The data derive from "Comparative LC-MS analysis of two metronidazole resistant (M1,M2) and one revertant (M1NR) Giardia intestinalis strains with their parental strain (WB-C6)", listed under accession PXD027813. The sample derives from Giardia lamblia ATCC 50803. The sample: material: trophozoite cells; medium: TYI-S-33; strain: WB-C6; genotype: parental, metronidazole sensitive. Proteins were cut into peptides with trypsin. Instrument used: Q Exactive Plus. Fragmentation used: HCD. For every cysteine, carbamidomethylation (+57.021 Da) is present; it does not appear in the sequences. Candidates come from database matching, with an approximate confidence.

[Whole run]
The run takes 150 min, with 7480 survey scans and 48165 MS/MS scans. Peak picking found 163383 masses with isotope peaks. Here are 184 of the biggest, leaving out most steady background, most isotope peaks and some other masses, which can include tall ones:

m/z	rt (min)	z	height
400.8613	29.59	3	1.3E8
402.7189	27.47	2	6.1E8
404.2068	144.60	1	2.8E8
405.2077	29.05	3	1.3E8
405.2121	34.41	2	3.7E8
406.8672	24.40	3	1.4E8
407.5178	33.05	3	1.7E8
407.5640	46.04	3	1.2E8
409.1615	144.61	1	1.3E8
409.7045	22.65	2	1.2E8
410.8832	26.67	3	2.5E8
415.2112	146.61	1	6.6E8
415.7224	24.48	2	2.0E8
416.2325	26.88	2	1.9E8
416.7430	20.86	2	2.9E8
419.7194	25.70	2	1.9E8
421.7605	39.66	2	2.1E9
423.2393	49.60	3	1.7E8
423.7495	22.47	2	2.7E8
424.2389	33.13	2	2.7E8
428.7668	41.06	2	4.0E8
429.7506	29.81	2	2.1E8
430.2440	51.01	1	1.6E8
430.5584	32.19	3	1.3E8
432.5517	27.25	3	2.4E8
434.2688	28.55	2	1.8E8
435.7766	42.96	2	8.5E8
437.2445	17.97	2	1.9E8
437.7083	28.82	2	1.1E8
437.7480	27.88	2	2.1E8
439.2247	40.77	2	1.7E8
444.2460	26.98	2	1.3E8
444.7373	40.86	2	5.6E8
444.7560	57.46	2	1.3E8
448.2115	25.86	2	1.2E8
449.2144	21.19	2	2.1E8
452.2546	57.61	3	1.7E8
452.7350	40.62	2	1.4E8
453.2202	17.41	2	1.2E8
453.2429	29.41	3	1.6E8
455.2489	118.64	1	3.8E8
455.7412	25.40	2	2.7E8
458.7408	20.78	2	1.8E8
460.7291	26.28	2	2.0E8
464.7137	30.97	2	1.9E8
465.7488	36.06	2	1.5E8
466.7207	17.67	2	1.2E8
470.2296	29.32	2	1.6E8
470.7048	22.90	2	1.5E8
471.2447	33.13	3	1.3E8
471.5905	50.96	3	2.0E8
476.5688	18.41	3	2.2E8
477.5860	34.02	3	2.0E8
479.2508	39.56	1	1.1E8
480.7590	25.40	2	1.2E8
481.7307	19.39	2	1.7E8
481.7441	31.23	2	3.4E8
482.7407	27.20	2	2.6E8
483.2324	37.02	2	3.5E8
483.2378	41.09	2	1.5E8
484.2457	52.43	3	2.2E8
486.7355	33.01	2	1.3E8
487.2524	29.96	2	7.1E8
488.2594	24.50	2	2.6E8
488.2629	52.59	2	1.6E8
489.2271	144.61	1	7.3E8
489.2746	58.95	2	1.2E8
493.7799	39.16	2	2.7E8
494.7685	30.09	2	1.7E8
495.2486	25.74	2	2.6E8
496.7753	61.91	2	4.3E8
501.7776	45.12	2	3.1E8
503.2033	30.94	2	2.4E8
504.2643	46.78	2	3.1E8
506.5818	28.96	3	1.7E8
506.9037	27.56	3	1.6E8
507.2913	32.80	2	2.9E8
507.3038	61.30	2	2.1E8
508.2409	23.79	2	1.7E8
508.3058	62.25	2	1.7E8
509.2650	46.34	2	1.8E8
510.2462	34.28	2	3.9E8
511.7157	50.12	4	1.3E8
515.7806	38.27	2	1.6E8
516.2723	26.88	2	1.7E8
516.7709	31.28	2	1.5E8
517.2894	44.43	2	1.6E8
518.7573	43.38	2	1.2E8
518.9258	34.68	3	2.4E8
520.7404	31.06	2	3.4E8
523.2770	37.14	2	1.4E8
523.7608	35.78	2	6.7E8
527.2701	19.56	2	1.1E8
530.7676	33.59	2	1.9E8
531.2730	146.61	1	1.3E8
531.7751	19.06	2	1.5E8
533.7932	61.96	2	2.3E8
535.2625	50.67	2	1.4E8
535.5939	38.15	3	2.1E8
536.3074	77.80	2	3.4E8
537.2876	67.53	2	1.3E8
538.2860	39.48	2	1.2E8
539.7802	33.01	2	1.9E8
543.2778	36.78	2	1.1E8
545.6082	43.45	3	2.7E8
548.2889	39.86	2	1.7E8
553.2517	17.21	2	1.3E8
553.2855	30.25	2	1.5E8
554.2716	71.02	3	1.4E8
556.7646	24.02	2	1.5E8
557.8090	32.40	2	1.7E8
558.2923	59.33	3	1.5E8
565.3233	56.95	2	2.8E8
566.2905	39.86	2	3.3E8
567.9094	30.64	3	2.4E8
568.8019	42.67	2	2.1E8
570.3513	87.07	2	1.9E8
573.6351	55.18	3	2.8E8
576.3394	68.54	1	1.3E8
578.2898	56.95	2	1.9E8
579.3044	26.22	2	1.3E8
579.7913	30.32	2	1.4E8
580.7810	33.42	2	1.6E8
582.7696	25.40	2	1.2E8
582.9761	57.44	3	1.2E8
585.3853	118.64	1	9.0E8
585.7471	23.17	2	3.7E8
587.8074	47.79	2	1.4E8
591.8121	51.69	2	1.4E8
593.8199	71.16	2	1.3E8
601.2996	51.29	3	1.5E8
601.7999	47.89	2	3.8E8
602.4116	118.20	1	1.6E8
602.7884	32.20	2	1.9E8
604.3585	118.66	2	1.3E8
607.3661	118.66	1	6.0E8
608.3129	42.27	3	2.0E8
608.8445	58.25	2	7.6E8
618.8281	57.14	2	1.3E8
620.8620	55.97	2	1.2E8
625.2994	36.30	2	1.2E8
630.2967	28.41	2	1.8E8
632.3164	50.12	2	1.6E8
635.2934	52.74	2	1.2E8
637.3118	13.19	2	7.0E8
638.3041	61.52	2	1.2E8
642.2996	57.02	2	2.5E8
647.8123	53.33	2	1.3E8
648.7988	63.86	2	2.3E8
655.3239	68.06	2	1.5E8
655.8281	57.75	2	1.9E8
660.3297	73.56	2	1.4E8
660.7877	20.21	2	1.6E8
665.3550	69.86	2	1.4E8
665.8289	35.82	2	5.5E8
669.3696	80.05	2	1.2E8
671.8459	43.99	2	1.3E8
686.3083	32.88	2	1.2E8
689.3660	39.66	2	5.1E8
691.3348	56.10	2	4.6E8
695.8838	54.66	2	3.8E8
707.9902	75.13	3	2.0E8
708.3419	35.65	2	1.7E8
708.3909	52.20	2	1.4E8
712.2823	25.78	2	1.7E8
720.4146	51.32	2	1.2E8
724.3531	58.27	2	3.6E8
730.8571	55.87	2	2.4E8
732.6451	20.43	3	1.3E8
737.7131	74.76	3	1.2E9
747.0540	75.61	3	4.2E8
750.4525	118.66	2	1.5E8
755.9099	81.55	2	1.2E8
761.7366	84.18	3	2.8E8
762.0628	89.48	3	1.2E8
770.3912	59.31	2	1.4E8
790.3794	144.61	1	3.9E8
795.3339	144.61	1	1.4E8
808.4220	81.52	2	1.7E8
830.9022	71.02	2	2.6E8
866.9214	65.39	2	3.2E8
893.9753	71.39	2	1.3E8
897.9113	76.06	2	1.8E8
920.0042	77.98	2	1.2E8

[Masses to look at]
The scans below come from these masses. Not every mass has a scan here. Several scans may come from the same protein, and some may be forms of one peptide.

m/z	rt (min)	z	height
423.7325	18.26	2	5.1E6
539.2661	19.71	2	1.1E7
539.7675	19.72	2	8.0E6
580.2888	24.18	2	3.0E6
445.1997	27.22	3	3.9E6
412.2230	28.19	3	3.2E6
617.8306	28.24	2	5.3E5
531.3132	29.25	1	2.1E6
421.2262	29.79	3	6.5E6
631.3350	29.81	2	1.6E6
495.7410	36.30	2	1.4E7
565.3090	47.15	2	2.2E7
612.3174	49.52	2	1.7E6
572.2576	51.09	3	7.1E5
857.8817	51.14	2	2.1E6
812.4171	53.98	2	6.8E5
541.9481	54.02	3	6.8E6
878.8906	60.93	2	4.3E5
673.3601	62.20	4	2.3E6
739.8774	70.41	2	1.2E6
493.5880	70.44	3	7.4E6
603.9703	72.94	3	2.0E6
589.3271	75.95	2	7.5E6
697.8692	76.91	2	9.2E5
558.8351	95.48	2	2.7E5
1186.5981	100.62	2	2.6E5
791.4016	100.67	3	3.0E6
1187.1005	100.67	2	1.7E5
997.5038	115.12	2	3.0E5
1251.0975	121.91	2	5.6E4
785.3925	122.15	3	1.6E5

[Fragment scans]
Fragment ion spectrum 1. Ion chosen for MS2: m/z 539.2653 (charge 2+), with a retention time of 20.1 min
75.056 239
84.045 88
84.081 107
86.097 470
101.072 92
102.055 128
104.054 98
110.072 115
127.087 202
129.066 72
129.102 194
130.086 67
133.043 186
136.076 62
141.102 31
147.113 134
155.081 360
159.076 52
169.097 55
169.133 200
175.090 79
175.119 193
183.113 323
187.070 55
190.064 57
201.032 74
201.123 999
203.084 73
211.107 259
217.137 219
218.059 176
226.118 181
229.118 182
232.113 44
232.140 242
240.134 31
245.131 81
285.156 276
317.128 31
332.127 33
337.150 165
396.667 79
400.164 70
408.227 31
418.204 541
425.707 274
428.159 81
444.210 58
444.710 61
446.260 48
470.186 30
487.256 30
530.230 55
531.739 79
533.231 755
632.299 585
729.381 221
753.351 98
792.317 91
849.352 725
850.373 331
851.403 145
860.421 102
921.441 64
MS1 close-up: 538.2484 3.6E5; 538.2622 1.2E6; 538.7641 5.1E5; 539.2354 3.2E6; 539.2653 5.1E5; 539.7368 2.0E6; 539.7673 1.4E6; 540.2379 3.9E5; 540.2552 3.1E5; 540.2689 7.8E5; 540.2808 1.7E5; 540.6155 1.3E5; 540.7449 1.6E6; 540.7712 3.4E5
Best candidate: unidentified

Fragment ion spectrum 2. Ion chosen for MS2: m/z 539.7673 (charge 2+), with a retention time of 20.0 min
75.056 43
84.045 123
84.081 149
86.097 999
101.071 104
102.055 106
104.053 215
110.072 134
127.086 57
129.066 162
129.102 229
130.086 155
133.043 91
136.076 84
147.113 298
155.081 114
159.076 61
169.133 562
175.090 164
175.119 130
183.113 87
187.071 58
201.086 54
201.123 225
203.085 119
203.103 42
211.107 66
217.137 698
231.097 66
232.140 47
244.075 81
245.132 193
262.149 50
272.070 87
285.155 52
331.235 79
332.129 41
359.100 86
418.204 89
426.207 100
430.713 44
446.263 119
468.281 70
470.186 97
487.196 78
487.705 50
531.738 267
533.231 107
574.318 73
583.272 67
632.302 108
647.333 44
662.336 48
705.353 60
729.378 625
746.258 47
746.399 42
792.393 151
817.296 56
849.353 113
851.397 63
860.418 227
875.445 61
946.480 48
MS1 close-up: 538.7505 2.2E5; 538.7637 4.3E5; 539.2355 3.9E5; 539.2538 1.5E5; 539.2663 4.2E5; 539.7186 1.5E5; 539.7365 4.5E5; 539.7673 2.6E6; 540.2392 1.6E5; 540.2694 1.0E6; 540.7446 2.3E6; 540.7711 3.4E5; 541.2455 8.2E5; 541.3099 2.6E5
Best candidate: MAEVETQAAK at M+1
Estimated confidence: 0.99
Source protein: Flagellar exit site protein (GL50803_008855, A8BCE5)
Fragment matches: 147.113: y1, 647.333: y6, 746.399: y7, 875.445: y8, 946.480: y9, 203.085: b2, 332.129: b3, 129.102: y1-H2O, 130.086: y1-NH3, 201.123: y2-NH3, 729.378: y7-NH3, 175.090: a2, 84.045: imm E-H2O, 84.081: imm K-NH3, 101.071: imm Q, 102.055: imm E, 104.053: imm M

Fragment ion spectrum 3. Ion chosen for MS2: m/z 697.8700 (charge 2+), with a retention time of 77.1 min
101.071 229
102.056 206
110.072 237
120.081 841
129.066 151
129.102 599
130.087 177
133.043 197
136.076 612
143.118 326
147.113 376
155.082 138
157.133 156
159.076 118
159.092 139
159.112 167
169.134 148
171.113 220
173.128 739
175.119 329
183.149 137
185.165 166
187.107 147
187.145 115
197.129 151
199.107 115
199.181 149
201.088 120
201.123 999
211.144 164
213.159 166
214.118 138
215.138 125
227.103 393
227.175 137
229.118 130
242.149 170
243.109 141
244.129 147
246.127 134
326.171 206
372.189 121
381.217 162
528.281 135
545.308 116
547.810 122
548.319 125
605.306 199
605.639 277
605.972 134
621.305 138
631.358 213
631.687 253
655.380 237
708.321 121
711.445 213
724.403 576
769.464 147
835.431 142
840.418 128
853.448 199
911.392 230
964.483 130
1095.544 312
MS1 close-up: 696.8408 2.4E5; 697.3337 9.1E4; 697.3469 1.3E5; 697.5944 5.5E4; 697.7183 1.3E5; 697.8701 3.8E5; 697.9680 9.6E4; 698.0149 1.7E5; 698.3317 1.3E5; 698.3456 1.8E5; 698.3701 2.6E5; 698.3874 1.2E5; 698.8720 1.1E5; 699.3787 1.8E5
Best candidate: SLVNQEPVFSFK
Estimated confidence: 0.99
Source protein: Flagellar exit site protein (GL50803_008855, A8BCE5)
Fragment matches: 147.113: y1, 381.217: y3, 528.281: y4, 724.403: y6, 853.448: y7, 1095.544: y9, 201.123: b2, 129.102: y1-H2O, 130.087: y1-NH3, 835.431: y7-H2O, 964.483: y8-NH3, 173.128: a2, 326.171: int EPV, 101.071: imm Q, 102.056: imm E, 120.081: imm F

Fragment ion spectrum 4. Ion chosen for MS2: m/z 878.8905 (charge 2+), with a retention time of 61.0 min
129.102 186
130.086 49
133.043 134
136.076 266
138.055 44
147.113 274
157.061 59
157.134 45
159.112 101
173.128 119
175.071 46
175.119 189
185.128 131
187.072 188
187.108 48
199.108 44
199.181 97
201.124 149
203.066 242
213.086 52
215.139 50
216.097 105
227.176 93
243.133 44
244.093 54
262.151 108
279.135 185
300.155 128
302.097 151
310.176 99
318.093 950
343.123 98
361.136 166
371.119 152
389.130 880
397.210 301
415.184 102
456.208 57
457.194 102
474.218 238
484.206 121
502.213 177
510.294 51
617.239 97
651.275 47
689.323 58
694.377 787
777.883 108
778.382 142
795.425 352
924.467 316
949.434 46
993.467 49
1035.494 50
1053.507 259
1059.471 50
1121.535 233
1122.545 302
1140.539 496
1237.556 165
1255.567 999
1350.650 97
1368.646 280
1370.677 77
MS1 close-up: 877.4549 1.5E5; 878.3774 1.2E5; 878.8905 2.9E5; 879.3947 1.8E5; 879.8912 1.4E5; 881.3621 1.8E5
Best candidate: SDDALDSEETPSLSYK
Estimated confidence: 0.99
Source protein: Uncharacterized protein (GL50803_0016729, A8B7C8)
Fragment matches: 147.113: y1, 310.176: y2, 397.210: y3, 510.294: y4, 694.377: y6, 795.425: y7, 924.467: y8, 1053.507: y9, 1140.539: y10, 1255.567: y11, 1368.646: y12, 203.066: b2, 318.093: b3, 389.130: b4, 502.213: b5, 617.239: b6, 129.102: y1-H2O, 130.086: y1-NH3, 1035.494: y9-H2O, 1237.556: y11-H2O, 1350.650: y12-H2O, 371.119: b4-H2O, 484.206: b5-H2O, 175.071: a2, 361.136: a4, 474.218: a5, 157.134: int AL-CO, 173.128: int SL-CO, 185.128: int AL, 187.072: int DA, 199.108: int TP, 201.124: int SL, 300.155: int DAL, 302.097: int DDA, 415.184: int DDAL, 457.194: int EETP, 136.076: imm Y

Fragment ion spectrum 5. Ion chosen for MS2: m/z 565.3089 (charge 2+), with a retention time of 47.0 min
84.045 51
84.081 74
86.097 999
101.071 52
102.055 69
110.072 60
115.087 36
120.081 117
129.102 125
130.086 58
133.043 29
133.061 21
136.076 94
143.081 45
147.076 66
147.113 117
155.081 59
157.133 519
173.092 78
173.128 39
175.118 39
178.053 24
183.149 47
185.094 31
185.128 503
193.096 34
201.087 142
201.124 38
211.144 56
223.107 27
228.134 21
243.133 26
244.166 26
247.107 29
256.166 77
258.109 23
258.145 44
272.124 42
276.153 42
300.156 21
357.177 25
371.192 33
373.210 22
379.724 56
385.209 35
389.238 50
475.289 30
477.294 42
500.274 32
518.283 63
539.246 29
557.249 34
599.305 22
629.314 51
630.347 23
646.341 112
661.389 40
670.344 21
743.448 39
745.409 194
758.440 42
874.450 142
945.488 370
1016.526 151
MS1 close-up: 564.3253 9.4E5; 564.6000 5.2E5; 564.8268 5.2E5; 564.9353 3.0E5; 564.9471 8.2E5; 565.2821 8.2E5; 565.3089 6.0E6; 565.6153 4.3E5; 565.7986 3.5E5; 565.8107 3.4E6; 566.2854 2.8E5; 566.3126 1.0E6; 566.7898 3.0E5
Best candidate: LAAEVQELEK
Estimated confidence: 0.99
Source protein: Flagellar exit site protein (GL50803_008855, A8BCE5)
Fragment matches: 147.113: y1, 276.153: y2, 389.238: y3, 518.283: y4, 646.341: y5, 745.409: y6, 373.210: y6 2+, 874.450: y7, 945.488: y8, 1016.526: y9, 185.128: b2, 256.166: b3, 385.209: b4, 129.102: y1-H2O, 130.086: y1-NH3, 258.145: y2-H2O, 500.274: y4-H2O, 629.314: y5-NH3, 157.133: a2, 115.087: int AA-CO, 143.081: int AA, 173.092: int AE-CO, 201.087: int AE, 228.134: int VQ, 243.133: int EL, 258.109: int QE, 272.124: int AAE, 300.156: int AEV, 357.177: int EVQ, 371.192: int QEL, 84.045: imm E-H2O, 84.081: imm K-NH3, 86.097: imm L/I, 101.071: imm Q, 102.055: imm E

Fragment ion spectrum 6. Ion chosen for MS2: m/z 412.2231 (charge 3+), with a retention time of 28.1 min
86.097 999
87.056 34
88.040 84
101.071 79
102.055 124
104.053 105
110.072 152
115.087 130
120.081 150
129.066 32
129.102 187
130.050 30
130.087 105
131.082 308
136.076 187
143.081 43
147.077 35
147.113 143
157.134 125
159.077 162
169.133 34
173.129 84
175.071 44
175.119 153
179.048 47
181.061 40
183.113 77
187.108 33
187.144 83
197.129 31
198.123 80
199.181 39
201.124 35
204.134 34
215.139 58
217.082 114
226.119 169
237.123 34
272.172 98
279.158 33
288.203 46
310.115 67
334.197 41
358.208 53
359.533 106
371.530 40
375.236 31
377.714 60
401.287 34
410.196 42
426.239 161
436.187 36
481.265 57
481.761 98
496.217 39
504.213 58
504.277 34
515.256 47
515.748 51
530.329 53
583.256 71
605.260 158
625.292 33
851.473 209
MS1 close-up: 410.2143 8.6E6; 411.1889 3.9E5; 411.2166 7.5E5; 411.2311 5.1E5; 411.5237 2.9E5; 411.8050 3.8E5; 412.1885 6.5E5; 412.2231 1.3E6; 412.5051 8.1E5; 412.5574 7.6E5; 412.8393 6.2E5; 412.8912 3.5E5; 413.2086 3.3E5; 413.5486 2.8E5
Best candidate: SAPQPSHELLR
Estimated confidence: 0.99
Source protein: Flagellar exit site protein (GL50803_008855, A8BCE5)
Fragment matches: 175.119: y1, 288.203: y2, 401.287: y3, 530.329: y4, 334.197: y5 2+, 377.714: y6 2+, 851.473: y7, 426.239: y7 2+, 359.533: y9 3+, 159.077: b2, 481.265: y8-H2O 2+, 481.761: y8-NH3 2+, 131.082: a2, 198.123: int PQ-CO, 226.119: int PQ, 86.097: imm L/I, 101.071: imm Q, 102.055: imm E, 110.072: imm H

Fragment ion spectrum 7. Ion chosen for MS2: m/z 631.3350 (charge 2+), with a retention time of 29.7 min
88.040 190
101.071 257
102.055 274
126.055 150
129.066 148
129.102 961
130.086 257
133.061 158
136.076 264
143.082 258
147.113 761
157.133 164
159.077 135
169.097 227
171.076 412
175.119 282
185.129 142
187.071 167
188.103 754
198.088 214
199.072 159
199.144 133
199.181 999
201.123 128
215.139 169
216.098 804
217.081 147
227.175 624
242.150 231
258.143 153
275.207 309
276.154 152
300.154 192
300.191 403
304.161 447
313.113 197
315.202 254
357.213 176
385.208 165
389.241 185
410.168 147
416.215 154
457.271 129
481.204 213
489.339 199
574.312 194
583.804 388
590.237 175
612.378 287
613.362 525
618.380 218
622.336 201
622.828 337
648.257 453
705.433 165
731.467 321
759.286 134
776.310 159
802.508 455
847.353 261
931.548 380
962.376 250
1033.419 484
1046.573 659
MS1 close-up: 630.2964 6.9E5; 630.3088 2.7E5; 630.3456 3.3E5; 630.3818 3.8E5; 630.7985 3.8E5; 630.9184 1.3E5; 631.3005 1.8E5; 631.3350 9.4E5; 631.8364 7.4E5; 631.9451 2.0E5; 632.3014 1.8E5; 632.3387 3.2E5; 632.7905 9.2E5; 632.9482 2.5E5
Best candidate: NTDEALETIKK
Estimated confidence: 0.99
Source protein: Flagellar exit site protein (GL50803_008855, A8BCE5)
Fragment matches: 147.113: y1, 275.207: y2, 489.339: y4, 618.380: y5, 731.467: y6, 802.508: y7, 931.548: y8, 1046.573: y9, 574.312: y10 2+, 216.098: b2, 129.102: y1-H2O, 130.086: y1-NH3, 457.271: y8-H2O 2+, 198.088: b2-H2O, 199.072: b2-NH3, 313.113: b3-H2O, 188.103: a2, 622.336: precursor-H2O 2+, 622.828: precursor-NH3 2+, 88.040: imm D, 102.055: imm E
Another precursor seems to contribute: LLADAQGGDDER, charge 2, m/z 630.30; its peaks: 175.119: y1, 227.175: b2, 304.161: y2, 648.257: y6, 847.353: y8, 962.376: y9, 1033.419: y10

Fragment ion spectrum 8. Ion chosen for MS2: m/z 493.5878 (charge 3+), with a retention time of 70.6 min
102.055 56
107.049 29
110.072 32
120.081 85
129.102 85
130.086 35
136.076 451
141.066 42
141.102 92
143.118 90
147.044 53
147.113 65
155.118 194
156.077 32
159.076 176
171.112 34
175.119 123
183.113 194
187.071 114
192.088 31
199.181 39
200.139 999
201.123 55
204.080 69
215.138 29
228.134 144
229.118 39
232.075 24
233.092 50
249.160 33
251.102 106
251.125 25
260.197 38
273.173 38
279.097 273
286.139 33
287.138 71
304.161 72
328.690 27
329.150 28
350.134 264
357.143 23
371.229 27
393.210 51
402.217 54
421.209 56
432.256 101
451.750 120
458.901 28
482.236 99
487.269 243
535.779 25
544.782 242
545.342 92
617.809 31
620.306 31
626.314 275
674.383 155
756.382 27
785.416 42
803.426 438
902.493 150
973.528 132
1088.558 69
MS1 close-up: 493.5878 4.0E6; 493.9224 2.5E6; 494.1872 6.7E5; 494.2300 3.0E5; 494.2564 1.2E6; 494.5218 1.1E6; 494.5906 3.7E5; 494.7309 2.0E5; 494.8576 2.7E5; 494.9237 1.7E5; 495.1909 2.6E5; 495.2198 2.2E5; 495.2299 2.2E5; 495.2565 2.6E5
Best candidate: NIYDAVEELKER
Estimated confidence: 0.99
Source protein: Flagellar exit site protein (GL50803_008855, A8BCE5)
Fragment matches: 175.119: y1, 304.161: y2, 432.256: y3, 545.342: y4, 273.173: y4 2+, 674.383: y5, 803.426: y6, 402.217: y6 2+, 902.493: y7, 451.750: y7 2+, 973.528: y8, 487.269: y8 2+, 1088.558: y9, 544.782: y9 2+, 626.314: y10 2+, 228.134: b2, 287.138: y2-NH3, 328.690: y5-H2O 2+, 785.416: y6-H2O, 393.210: y6-H2O 2+, 535.779: y9-H2O 2+, 200.139: a2, 143.118: int AV-CO, 159.076: int DA-CO, 171.112: int AV, 187.071: int DA, 201.123: int VE-CO, 229.118: int VE, 251.102: int YD-CO, 279.097: int YD, 286.139: int DAV, 350.134: int YDA, 371.229: int ELK, 102.055: imm E, 136.076: imm Y

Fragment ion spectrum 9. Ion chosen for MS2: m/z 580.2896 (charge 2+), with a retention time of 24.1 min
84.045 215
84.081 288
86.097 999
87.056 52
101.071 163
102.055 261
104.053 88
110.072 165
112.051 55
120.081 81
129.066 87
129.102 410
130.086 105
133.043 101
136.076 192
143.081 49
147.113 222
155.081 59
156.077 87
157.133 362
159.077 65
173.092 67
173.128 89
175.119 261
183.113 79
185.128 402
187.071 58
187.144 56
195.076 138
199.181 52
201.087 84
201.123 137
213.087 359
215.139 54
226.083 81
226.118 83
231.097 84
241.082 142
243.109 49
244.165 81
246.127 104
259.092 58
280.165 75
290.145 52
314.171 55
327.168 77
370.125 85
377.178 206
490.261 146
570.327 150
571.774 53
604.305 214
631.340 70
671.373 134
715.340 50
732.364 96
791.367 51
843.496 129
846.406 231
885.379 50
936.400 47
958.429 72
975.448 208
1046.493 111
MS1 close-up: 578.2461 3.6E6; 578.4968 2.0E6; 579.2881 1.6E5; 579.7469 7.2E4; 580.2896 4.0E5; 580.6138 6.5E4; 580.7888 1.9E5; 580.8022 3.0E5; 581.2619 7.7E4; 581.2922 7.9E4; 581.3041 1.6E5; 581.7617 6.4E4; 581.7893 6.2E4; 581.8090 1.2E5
Best candidate: LAENQNLSDR
Estimated confidence: 0.99
Source protein: Uncharacterized protein (GL50803_0016729, A8B7C8)
Fragment matches: 175.119: y1, 290.145: y2, 377.178: y3, 490.261: y4, 604.305: y5, 732.364: y6, 846.406: y7, 975.448: y8, 1046.493: y9, 185.128: b2, 314.171: b3, 715.340: y6-NH3, 958.429: y8-NH3, 157.133: a2, 571.774: precursor-NH3 2+, 84.045: imm E-H2O, 86.097: imm L/I, 87.056: imm N, 101.071: imm Q, 102.055: imm E

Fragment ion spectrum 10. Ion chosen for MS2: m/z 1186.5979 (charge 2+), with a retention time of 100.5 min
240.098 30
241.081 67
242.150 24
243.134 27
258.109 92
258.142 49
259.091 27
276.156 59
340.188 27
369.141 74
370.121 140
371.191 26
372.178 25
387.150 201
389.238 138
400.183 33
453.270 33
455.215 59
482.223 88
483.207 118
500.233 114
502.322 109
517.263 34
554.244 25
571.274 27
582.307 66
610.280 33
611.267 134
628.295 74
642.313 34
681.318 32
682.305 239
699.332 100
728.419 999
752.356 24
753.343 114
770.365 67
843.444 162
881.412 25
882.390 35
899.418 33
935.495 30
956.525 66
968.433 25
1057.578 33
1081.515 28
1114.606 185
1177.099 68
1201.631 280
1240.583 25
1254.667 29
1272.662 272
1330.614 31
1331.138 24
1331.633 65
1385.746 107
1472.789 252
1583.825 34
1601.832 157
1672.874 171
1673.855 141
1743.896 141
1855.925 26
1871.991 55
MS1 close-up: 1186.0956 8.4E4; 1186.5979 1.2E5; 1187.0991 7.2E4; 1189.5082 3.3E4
Best candidate: QEELQAAESLASGTLDPELLEK at M+1
Estimated confidence: 0.99
Source protein: Flagellar exit site protein (GL50803_008855, A8BCE5)
Fragment matches: 276.156: y2, 389.238: y3, 502.322: y4, 728.419: y6, 843.444: y7, 956.525: y8, 1057.578: y9, 1114.606: y10, 1201.631: y11, 1272.662: y12, 1385.746: y13, 1472.789: y14, 1601.832: y15, 1672.874: y16, 1743.896: y17, 1871.991: y18, 258.109: b2, 387.150: b3, 500.233: b4, 628.295: b5, 699.332: b6, 770.365: b7, 899.418: b8, 258.142: y2-H2O, 1254.667: y12-H2O, 1583.825: y15-H2O, 240.098: b2-H2O, 241.081: b2-NH3, 369.141: b3-H2O, 370.121: b3-NH3, 482.223: b4-H2O, 483.207: b4-NH3, 610.280: b5-H2O, 611.267: b5-NH3, 681.318: b6-H2O, 682.305: b6-NH3, 752.356: b7-H2O, 753.343: b7-NH3, 881.412: b8-H2O, 882.390: b8-NH3, 968.433: b9-H2O, 1081.515: b10-H2O, 1240.583: b12-NH3, 1177.099: precursor-H2O 2+, 242.150: int LQ, 243.134: int EL, 259.091: int EE, 340.188: int PEL, 371.191: int ELQ, 372.178: int EEL, 400.183: int QAAE, 453.270: int PELL, 455.215: int LDPE

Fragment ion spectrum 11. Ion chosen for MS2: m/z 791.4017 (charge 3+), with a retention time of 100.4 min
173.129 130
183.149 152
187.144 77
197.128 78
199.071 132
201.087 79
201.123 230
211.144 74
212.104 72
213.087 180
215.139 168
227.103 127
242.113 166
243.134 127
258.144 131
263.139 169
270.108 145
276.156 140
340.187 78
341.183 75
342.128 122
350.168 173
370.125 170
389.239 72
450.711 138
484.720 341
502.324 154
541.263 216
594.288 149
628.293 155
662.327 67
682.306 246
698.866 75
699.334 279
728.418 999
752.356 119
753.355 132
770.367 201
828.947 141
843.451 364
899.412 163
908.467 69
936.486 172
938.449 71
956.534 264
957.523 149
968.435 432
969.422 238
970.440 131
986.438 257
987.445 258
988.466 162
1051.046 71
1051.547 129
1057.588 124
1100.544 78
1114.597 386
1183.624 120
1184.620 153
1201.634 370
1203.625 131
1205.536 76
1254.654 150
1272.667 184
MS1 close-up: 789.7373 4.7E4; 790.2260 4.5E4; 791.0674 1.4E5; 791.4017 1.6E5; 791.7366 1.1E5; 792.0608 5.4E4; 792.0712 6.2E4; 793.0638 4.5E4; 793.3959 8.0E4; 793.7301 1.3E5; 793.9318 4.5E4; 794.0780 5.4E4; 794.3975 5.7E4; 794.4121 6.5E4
Best candidate: QEELQAAESLASGTLDPELLEK at M+1
Estimated confidence: 0.99
Source protein: Flagellar exit site protein (GL50803_008855, A8BCE5)
Fragment matches: 276.156: y2, 389.239: y3, 502.324: y4, 728.418: y6, 843.451: y7, 956.534: y8, 1057.588: y9, 1114.597: y10, 1201.634: y11, 1272.667: y12, 936.486: y18 2+, 628.293: b5, 699.334: b6, 770.367: b7, 899.412: b8, 986.438: b9, 258.144: y2-H2O, 1183.624: y11-H2O, 1184.620: y11-NH3, 1254.654: y12-H2O, 370.125: b3-NH3, 682.306: b6-NH3, 752.356: b7-H2O, 968.435: b9-H2O, 969.422: b9-NH3, 173.129: int SL-CO, 187.144: int TL-CO, 197.128: int TL-H2O, 201.087: int AE, 201.123: int SL, 213.087: int DP, 215.139: int TL, 227.103: int PE, 243.134: int EL, 340.187: int PEL, 342.128: int DPE, 753.355: b7-H2O isotope, 987.445: b9 isotope

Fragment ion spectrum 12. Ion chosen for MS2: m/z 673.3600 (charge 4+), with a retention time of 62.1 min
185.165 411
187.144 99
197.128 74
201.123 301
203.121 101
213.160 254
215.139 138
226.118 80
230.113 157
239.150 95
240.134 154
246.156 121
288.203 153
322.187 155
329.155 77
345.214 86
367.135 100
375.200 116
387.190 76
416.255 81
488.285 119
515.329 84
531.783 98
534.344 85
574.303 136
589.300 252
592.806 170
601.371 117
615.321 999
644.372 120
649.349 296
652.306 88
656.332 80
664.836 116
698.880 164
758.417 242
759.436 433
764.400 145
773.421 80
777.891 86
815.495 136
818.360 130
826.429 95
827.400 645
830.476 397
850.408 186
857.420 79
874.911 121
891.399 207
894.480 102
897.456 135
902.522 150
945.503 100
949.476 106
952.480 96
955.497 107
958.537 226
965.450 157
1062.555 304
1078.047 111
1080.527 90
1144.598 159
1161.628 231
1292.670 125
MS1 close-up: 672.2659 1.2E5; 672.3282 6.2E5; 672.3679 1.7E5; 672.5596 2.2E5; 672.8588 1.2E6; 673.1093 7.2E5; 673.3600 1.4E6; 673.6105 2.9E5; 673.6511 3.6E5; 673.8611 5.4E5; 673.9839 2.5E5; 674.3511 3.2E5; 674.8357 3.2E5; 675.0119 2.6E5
Best candidate: IVAIHPTNTDVMVLTQKPDPGSQAR at M+2
Estimated confidence: 0.90
Source protein: Flagellar exit site protein (GL50803_008855, A8BCE5)
Fragment matches: 246.156: y2, 615.321: y6, 827.400: y8, 955.497: y9, 592.806: y11 2+, 649.349: y12 2+, 698.880: y13 2+, 764.400: y14 2+, 1078.047: y20 2+, 213.160: b2, 534.344: b5, 1062.555: b10, 531.783: b10 2+, 1161.628: b11, 1292.670: b12, 1144.598: b11-NH3, 185.165: a2, 187.144: int LT-CO, 197.128: int LT-H2O, 215.139: int LT, 230.113: int TQ, 322.187: int AIH

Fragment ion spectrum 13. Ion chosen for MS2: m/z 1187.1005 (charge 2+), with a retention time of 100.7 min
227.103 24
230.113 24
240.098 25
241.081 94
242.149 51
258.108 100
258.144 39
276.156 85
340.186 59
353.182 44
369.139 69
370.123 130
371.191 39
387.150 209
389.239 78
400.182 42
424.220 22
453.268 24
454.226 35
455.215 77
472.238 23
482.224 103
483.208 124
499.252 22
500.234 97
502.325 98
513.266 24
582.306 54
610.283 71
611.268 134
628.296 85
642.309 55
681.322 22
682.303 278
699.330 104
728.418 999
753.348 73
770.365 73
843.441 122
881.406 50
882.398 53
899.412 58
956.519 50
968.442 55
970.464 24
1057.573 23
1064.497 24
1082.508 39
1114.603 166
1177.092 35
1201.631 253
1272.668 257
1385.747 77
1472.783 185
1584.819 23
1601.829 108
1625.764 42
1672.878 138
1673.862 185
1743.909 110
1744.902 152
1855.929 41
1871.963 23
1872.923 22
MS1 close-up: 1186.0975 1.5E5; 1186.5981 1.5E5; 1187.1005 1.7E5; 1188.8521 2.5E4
Best candidate: QEELQAAESLASGTLDPELLEK at M+2
Estimated confidence: 0.99
Source protein: Flagellar exit site protein (GL50803_008855, A8BCE5)
Fragment matches: 276.156: y2, 389.239: y3, 502.325: y4, 728.418: y6, 843.441: y7, 956.519: y8, 1057.573: y9, 1114.603: y10, 1201.631: y11, 1272.668: y12, 1385.747: y13, 1472.783: y14, 1601.829: y15, 1672.878: y16, 1743.909: y17, 1871.963: y18, 258.108: b2, 387.150: b3, 500.234: b4, 628.296: b5, 699.330: b6, 770.365: b7, 899.412: b8, 258.144: y2-H2O, 1584.819: y15-NH3, 240.098: b2-H2O, 241.081: b2-NH3, 369.139: b3-H2O, 370.123: b3-NH3, 482.224: b4-H2O, 483.208: b4-NH3, 610.283: b5-H2O, 611.268: b5-NH3, 681.322: b6-H2O, 682.303: b6-NH3, 753.348: b7-NH3, 881.406: b8-H2O, 882.398: b8-NH3, 968.442: b9-H2O, 1082.508: b10-NH3, 1625.764: b16-H2O, 230.113: a2, 472.238: a4, 1177.092: precursor-H2O 2+, 227.103: int PE, 242.149: int LQ, 340.186: int PEL, 353.182: int ELQ-H2O, 371.191: int ELQ, 400.182: int QAAE, 453.268: int PELL, 455.215: int LDPE, 1744.902: y17 isotope

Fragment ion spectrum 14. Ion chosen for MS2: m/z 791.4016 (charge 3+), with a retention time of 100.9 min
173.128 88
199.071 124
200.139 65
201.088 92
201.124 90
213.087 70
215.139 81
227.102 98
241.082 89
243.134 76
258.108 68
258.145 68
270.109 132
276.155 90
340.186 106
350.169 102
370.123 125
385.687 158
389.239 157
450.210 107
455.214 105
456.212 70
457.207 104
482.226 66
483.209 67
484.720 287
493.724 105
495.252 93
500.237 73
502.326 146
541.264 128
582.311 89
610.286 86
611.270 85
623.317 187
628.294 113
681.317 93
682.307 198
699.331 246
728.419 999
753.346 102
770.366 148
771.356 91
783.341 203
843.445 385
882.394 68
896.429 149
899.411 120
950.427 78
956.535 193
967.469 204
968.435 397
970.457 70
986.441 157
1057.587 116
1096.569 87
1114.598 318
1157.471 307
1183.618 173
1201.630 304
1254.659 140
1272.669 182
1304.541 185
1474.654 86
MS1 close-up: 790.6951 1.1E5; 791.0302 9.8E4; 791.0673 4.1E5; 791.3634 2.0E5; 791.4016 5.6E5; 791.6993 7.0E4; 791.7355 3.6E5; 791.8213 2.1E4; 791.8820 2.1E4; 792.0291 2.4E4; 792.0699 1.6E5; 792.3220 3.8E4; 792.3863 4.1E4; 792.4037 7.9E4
Best candidate: QEELQAAESLASGTLDPELLEK at M+1
Estimated confidence: 0.99
Source protein: Flagellar exit site protein (GL50803_008855, A8BCE5)
Fragment matches: 276.155: y2, 389.239: y3, 502.326: y4, 728.419: y6, 843.445: y7, 956.535: y8, 1057.587: y9, 1114.598: y10, 1201.630: y11, 1272.669: y12, 258.108: b2, 500.237: b4, 628.294: b5, 699.331: b6, 770.366: b7, 899.411: b8, 986.441: b9, 258.145: y2-H2O, 1183.618: y11-H2O, 1254.659: y12-H2O, 241.082: b2-NH3, 370.123: b3-NH3, 482.226: b4-H2O, 483.209: b4-NH3, 610.286: b5-H2O, 611.270: b5-NH3, 681.317: b6-H2O, 682.307: b6-NH3, 753.346: b7-NH3, 968.435: b9-H2O, 173.128: int SL-CO, 201.088: int AE, 201.124: int SL, 213.087: int DP, 215.139: int TL, 227.102: int PE, 243.134: int EL, 340.186: int PEL, 455.214: int LDPE, 582.311: int PELLE

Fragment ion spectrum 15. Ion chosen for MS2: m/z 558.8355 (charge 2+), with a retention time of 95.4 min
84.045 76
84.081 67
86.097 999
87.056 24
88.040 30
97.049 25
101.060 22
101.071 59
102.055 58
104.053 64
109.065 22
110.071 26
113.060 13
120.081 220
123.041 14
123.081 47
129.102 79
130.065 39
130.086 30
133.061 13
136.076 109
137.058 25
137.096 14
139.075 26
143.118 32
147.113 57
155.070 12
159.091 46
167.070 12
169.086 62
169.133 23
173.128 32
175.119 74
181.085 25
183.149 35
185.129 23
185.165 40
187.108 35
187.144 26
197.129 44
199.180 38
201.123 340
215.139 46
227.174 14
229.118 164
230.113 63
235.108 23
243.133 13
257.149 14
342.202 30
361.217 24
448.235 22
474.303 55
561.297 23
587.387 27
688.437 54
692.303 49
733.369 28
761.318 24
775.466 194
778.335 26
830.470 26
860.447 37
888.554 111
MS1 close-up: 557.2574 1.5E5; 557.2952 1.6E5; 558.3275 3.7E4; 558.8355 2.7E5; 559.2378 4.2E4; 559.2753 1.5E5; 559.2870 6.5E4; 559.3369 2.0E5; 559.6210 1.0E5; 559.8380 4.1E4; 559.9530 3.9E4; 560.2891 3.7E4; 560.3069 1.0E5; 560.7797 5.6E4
Best candidate: DIISTLLVSR
Estimated confidence: 0.99
Source protein: Uncharacterized protein (GL50803_0016729, A8B7C8)
Fragment matches: 175.119: y1, 361.217: y3, 474.303: y4, 587.387: y5, 688.437: y6, 775.466: y7, 888.554: y8, 229.118: b2, 342.202: b3, 88.040: a1, 201.123: a2, 187.108: int VS, 187.144: int TL-CO, 197.129: int TL-H2O, 199.180: int II-CO, 215.139: int TL, 227.174: int II, 86.097: imm L/I

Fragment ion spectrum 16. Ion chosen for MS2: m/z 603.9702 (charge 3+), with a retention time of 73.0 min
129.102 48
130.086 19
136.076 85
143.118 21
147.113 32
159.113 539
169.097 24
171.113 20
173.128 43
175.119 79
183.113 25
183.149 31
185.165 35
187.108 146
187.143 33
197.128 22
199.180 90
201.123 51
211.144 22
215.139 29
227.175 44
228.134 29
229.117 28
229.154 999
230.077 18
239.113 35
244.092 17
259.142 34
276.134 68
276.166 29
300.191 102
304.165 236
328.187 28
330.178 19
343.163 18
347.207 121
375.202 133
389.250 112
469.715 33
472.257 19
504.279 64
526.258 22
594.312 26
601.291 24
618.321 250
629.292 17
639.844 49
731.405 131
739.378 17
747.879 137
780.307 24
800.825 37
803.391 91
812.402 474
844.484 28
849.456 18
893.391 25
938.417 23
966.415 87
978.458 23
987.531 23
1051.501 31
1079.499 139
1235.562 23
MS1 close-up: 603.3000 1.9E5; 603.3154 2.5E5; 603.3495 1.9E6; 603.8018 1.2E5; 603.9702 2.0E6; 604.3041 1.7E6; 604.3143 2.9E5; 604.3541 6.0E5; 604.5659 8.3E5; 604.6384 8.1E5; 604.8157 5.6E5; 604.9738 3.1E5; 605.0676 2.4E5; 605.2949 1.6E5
Best candidate: SVETDRDYLINDLTR
Estimated confidence: 0.99
Source protein: Uncharacterized protein (GL50803_0016729, A8B7C8)
Fragment matches: 175.119: y1, 276.166: y2, 389.250: y3, 504.279: y4, 618.321: y5, 731.405: y6, 844.484: y7, 639.844: y10 2+, 747.879: y12 2+, 812.402: y13 2+, 187.108: b2, 966.415: b8, 1079.499: b9, 259.142: y2-NH3, 601.291: y5-NH3, 803.391: y13-H2O 2+, 169.097: b2-H2O, 159.113: a2, 938.417: a8, 1051.501: a9, 187.143: int LT-CO, 197.128: int LT-H2O, 199.180: int LI-CO, 201.123: int VE-CO, 215.139: int LT, 227.175: int LI, 228.134: int IN, 229.117: int VE, 230.077: int ND, 343.163: int IND, 136.076: imm Y

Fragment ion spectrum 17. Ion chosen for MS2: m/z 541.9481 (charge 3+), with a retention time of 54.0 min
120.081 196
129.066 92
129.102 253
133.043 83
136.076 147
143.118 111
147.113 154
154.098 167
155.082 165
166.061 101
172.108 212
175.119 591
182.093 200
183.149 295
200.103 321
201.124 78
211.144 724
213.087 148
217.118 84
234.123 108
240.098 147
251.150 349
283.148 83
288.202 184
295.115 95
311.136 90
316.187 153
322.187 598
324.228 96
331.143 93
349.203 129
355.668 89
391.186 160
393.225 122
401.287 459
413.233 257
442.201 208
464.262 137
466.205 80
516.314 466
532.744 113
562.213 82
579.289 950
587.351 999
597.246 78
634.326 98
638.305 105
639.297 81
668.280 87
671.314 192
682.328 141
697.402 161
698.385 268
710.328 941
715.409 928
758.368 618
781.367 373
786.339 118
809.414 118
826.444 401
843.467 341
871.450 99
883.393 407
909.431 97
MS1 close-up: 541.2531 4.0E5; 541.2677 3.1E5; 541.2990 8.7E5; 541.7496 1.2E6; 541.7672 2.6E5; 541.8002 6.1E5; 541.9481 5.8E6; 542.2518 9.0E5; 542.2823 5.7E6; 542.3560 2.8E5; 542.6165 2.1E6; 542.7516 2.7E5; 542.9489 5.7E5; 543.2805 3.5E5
Best candidate: IHAAADMAQQADLIR
Estimated confidence: 0.99
Source protein: Flagellar exit site protein (GL50803_008855, A8BCE5)
Fragment matches: 175.119: y1, 288.202: y2, 401.287: y3, 516.314: y4, 587.351: y5, 715.409: y6, 843.467: y7, 251.150: b2, 322.187: b3, 393.225: b4, 464.262: b5, 579.289: b6, 710.328: b7, 355.668: b7 2+, 781.367: b8, 391.186: b8 2+, 909.431: b9, 697.402: y6-H2O, 698.385: y6-NH3, 349.203: y6-H2O 2+, 826.444: y7-NH3, 413.233: y7-H2O 2+, 172.108: int AQ-CO, 200.103: int AQ, 331.143: int MAQ

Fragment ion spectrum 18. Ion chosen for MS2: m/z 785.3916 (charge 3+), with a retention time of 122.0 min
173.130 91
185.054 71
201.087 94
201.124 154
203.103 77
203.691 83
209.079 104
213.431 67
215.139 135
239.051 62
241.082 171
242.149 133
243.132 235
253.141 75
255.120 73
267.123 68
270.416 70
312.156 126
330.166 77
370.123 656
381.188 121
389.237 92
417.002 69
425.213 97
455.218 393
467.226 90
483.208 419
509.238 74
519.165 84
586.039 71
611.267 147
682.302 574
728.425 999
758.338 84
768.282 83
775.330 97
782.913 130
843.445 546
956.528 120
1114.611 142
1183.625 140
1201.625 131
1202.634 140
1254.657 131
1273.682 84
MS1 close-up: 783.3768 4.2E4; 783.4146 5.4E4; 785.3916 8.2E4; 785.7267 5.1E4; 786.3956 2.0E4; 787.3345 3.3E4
Best candidate: [Gln->pyro-Glu]-QEELQAAESLASGTLDPELLEK
Estimated confidence: 0.99
Source protein: Flagellar exit site protein (GL50803_008855, A8BCE5)
Fragment matches: 389.237: y3, 728.425: y6, 843.445: y7, 956.528: y8, 1114.611: y10, 1201.625: y11, 241.082: b2, 370.123: b3, 483.208: b4, 611.267: b5, 682.302: b6, 1183.625: y11-H2O, 1254.657: y12-H2O, 173.130: int SL-CO, 201.087: int AE, 201.124: int SL, 215.139: int TL, 242.149: int LQ, 243.132: int EL, 312.156: int ESL-H2O, 330.166: int ESL, 1202.634: y11 isotope

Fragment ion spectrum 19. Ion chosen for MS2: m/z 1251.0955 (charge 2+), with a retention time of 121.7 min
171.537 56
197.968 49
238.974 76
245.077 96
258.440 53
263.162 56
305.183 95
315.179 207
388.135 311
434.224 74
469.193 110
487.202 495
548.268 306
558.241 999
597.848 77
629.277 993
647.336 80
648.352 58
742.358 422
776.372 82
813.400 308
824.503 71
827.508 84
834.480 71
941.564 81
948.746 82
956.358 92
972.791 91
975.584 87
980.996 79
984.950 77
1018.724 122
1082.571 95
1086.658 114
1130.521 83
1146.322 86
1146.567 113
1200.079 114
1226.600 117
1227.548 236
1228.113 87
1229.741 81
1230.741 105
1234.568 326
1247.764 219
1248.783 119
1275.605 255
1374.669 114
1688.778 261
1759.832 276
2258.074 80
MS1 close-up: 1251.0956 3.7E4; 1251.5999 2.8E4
Best candidate: [Acetyl]-TDEVAALAADQVEELQEVNEASK
Estimated confidence: 0.99
Source protein: Uncharacterized protein (GL50803_0016729, A8B7C8)
Fragment matches: 305.183: y3, 434.224: y4, 548.268: y5, 647.336: y6, 776.372: y7, 1146.567: y10, 1275.605: y11, 1374.669: y12, 1688.778: y15, 1759.832: y16, 388.135: b3, 487.202: b4, 558.241: b5, 629.277: b6, 742.358: b7, 813.400: b8, 1226.600: b12, 469.193: b4-H2O, 245.077: int DE

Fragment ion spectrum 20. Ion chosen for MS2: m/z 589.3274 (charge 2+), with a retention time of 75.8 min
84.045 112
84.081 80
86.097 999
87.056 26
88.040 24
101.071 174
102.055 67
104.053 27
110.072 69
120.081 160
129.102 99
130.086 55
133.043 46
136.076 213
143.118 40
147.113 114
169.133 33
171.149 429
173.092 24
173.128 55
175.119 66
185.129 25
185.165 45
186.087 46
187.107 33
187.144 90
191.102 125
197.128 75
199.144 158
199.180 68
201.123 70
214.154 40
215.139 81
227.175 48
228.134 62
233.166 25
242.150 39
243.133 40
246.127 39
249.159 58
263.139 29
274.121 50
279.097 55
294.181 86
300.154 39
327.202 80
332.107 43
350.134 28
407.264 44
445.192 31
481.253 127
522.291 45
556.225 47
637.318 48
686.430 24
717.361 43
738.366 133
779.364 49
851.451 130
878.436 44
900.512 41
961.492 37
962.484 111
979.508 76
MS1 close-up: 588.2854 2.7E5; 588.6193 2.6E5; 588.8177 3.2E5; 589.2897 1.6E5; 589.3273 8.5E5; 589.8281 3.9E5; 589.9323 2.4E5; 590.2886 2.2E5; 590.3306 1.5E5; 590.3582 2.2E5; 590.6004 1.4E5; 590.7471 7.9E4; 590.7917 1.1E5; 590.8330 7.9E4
Best candidate: VVQLTDDLFK
Estimated confidence: 0.99
Source protein: Flagellar exit site protein (GL50803_008855, A8BCE5)
Fragment matches: 147.113: y1, 294.181: y2, 407.264: y3, 522.291: y4, 637.318: y5, 738.366: y6, 851.451: y7, 979.508: y8, 199.144: b2, 327.202: b3, 129.102: y1-H2O, 130.086: y1-NH3, 961.492: y8-H2O, 962.484: y8-NH3, 481.253: y8-H2O 2+, 171.149: a2, 187.144: int LT-CO, 197.128: int LT-H2O, 214.154: int QL-CO, 215.139: int LT, 228.134: int VQ, 242.150: int QL, 332.107: int TDD, 445.192: int LTDD, 84.045: imm Q-NH3, 84.081: imm K-NH3, 86.097: imm L/I, 88.040: imm D, 101.071: imm Q, 120.081: imm F

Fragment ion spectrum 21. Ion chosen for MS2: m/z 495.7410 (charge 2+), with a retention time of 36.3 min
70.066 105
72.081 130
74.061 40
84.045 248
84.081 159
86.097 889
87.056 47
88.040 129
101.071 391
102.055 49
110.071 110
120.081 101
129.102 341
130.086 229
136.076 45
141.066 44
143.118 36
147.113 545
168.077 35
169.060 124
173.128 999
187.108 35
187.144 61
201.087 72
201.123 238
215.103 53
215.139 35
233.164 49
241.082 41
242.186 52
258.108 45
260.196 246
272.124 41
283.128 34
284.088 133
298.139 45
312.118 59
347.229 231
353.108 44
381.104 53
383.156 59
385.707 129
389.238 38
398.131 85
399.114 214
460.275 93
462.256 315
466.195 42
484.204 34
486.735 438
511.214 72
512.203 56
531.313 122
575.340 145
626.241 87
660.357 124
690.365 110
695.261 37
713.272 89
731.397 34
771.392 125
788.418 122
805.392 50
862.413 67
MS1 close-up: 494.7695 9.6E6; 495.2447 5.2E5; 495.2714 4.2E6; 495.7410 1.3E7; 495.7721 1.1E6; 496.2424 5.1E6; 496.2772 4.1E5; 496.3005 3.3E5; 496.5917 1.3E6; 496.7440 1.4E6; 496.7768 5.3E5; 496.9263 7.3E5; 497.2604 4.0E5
Best candidate: QGDDLDSLK
Estimated confidence: 0.99
Source protein: Flagellar exit site protein (GL50803_008855, A8BCE5)
Fragment matches: 147.113: y1, 260.196: y2, 347.229: y3, 462.256: y4, 575.340: y5, 690.365: y6, 805.392: y7, 862.413: y8, 129.102: y1-H2O, 130.086: y1-NH3, 242.186: y2-H2O, 168.077: b2-H2O, 169.060: b2-NH3, 284.088: b3-NH3, 398.131: b4-H2O, 399.114: b4-NH3, 511.214: b5-H2O, 512.203: b5-NH3, 626.241: b6-H2O, 713.272: b7-H2O, 101.071: a1, 486.735: precursor-H2O 2+, 84.045: imm Q-NH3, 84.081: imm K-NH3, 86.097: imm L/I, 88.040: imm D
Another precursor seems to contribute: SLQEAAELK, charge 2, m/z 494.77; its peaks: 201.123: b2, 389.238: y3, 460.275: y4, 531.313: y5, 660.357: y6, 788.418: y7

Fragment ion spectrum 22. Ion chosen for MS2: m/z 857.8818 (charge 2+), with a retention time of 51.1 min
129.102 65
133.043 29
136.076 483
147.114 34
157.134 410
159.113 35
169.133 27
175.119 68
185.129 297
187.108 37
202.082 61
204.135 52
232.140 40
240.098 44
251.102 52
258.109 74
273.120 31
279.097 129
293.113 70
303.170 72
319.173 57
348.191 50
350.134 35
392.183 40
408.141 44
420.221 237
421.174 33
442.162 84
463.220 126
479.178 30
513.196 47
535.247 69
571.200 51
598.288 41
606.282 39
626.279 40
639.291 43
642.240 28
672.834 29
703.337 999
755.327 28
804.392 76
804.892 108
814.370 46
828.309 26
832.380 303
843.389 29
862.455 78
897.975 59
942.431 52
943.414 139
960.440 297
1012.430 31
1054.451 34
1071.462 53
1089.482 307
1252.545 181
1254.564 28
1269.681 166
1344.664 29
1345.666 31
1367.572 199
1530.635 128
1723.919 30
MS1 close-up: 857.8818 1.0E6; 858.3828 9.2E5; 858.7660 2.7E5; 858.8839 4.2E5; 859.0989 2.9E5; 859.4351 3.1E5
Best candidate: AIYDYEQEPADTSGR
Estimated confidence: 0.99
Source protein: Flagellar exit site protein (GL50803_008855, A8BCE5)
Fragment matches: 175.119: y1, 232.140: y2, 319.173: y3, 420.221: y4, 535.247: y5, 606.282: y6, 703.337: y7, 832.380: y8, 960.440: y9, 1089.482: y10, 1252.545: y11, 1367.572: y12, 1530.635: y13, 185.129: b2, 348.191: b3, 463.220: b4, 626.279: b5, 755.327: b6, 1012.430: b8, 814.370: y8-H2O, 942.431: y9-H2O, 943.414: y9-NH3, 1071.462: y10-H2O, 157.134: a2, 598.288: a5, 240.098: int EQ-H2O, 251.102: int YD-CO, 258.109: int EQ, 279.097: int YD, 293.113: int YE, 392.183: int IYD, 408.141: int DYE, 421.174: int YEQ, 442.162: int YDY, 571.200: int YDYE, 136.076: imm Y

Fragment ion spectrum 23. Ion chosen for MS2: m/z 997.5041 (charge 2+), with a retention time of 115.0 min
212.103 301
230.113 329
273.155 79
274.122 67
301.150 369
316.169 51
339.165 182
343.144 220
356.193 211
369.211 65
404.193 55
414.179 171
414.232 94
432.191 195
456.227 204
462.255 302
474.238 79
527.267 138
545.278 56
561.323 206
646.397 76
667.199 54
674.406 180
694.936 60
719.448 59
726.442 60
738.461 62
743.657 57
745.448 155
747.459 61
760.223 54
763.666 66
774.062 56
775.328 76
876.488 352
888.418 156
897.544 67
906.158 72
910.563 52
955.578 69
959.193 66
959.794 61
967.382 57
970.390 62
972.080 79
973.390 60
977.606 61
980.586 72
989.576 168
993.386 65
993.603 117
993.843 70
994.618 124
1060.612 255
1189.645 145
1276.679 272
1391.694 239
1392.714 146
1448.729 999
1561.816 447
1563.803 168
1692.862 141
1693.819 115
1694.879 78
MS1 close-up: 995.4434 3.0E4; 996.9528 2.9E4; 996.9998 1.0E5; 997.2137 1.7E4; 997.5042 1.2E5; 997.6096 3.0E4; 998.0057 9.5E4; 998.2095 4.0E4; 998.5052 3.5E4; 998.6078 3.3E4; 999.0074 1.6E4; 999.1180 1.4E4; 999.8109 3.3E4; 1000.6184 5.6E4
Best candidate: ASAAMLGDSEAIMAIVSEVK at M+1
Estimated confidence: 0.99
Source protein: Flagellar exit site protein (GL50803_008855, A8BCE5)
Fragment matches: 462.255: y4, 561.323: y5, 674.406: y6, 745.448: y7, 876.488: y8, 989.576: y9, 1060.612: y10, 1189.645: y11, 1276.679: y12, 1391.694: y13, 1448.729: y14, 1561.816: y15, 1692.862: y16, 230.113: b3, 301.150: b4, 432.191: b5, 545.278: b6, 212.103: b3-H2O, 414.179: b5-H2O, 527.267: b6-H2O, 273.155: a4, 404.193: a5, 274.122: int AAM, 316.169: int AML

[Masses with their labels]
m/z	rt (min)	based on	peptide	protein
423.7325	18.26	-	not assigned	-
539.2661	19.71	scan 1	not assigned	-
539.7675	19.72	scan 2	MAEVETQAAK at M+1	Flagellar exit site protein (A8BCE5)
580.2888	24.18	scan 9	LAENQNLSDR	Uncharacterized protein (A8B7C8)
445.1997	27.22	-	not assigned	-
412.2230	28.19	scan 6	SAPQPSHELLR	Flagellar exit site protein (A8BCE5)
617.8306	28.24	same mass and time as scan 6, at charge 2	SAPQPSHELLR	Flagellar exit site protein (A8BCE5)
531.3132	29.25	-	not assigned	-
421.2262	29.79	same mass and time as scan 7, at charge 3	NTDEALETIKK	Flagellar exit site protein (A8BCE5)
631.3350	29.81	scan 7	NTDEALETIKK	Flagellar exit site protein (A8BCE5)
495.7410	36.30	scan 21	QGDDLDSLK	Flagellar exit site protein (A8BCE5)
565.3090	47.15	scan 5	LAAEVQELEK	Flagellar exit site protein (A8BCE5)
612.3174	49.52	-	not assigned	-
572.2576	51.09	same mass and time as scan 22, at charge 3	AIYDYEQEPADTSGR	Flagellar exit site protein (A8BCE5)
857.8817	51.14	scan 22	AIYDYEQEPADTSGR	Flagellar exit site protein (A8BCE5)
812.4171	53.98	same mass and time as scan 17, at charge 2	IHAAADMAQQADLIR	Flagellar exit site protein (A8BCE5)
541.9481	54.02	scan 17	IHAAADMAQQADLIR	Flagellar exit site protein (A8BCE5)
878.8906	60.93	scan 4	SDDALDSEETPSLSYK	Uncharacterized protein (A8B7C8)
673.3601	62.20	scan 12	IVAIHPTNTDVMVLTQKPDPGSQAR at M+2	Flagellar exit site protein (A8BCE5)
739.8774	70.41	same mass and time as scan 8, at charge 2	NIYDAVEELKER	Flagellar exit site protein (A8BCE5)
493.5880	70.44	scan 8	NIYDAVEELKER	Flagellar exit site protein (A8BCE5)
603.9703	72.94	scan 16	SVETDRDYLINDLTR	Uncharacterized protein (A8B7C8)
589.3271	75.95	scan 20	VVQLTDDLFK	Flagellar exit site protein (A8BCE5)
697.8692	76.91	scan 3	SLVNQEPVFSFK	Flagellar exit site protein (A8BCE5)
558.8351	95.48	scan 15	DIISTLLVSR	Uncharacterized protein (A8B7C8)
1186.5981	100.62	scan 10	QEELQAAESLASGTLDPELLEK at M+1	Flagellar exit site protein (A8BCE5)
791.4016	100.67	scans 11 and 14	QEELQAAESLASGTLDPELLEK at M+1	Flagellar exit site protein (A8BCE5)
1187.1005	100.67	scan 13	QEELQAAESLASGTLDPELLEK at M+2	Flagellar exit site protein (A8BCE5)
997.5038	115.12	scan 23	ASAAMLGDSEAIMAIVSEVK at M+1	Flagellar exit site protein (A8BCE5)
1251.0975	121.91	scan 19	[Acetyl]-TDEVAALAADQVEELQEVNEASK	Uncharacterized protein (A8B7C8)
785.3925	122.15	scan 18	[Gln->pyro-Glu]-QEELQAAESLASGTLDPELLEK	Flagellar exit site protein (A8BCE5)

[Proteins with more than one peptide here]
- Scans 2, 3, 5, 6, 7, 8, 10, 11, 12, 13, 14, 17, 18, 20, 21, 22 and 23: 13 peptides of Flagellar exit site protein (GL50803_008855, A8BCE5). These scans cover residues 20-44, 55-66, 86-100, 414-423, 460-470, 481-491, 503-511, 523-571, 581-600 and 607-626 of its 932 residues.
- Scans 4, 9, 15, 16 and 19: 5 peptides of Uncharacterized protein (GL50803_0016729, A8B7C8). These scans cover residues 2-24, 45-54, 166-180, 225-234 and 306-321 of its 353 residues.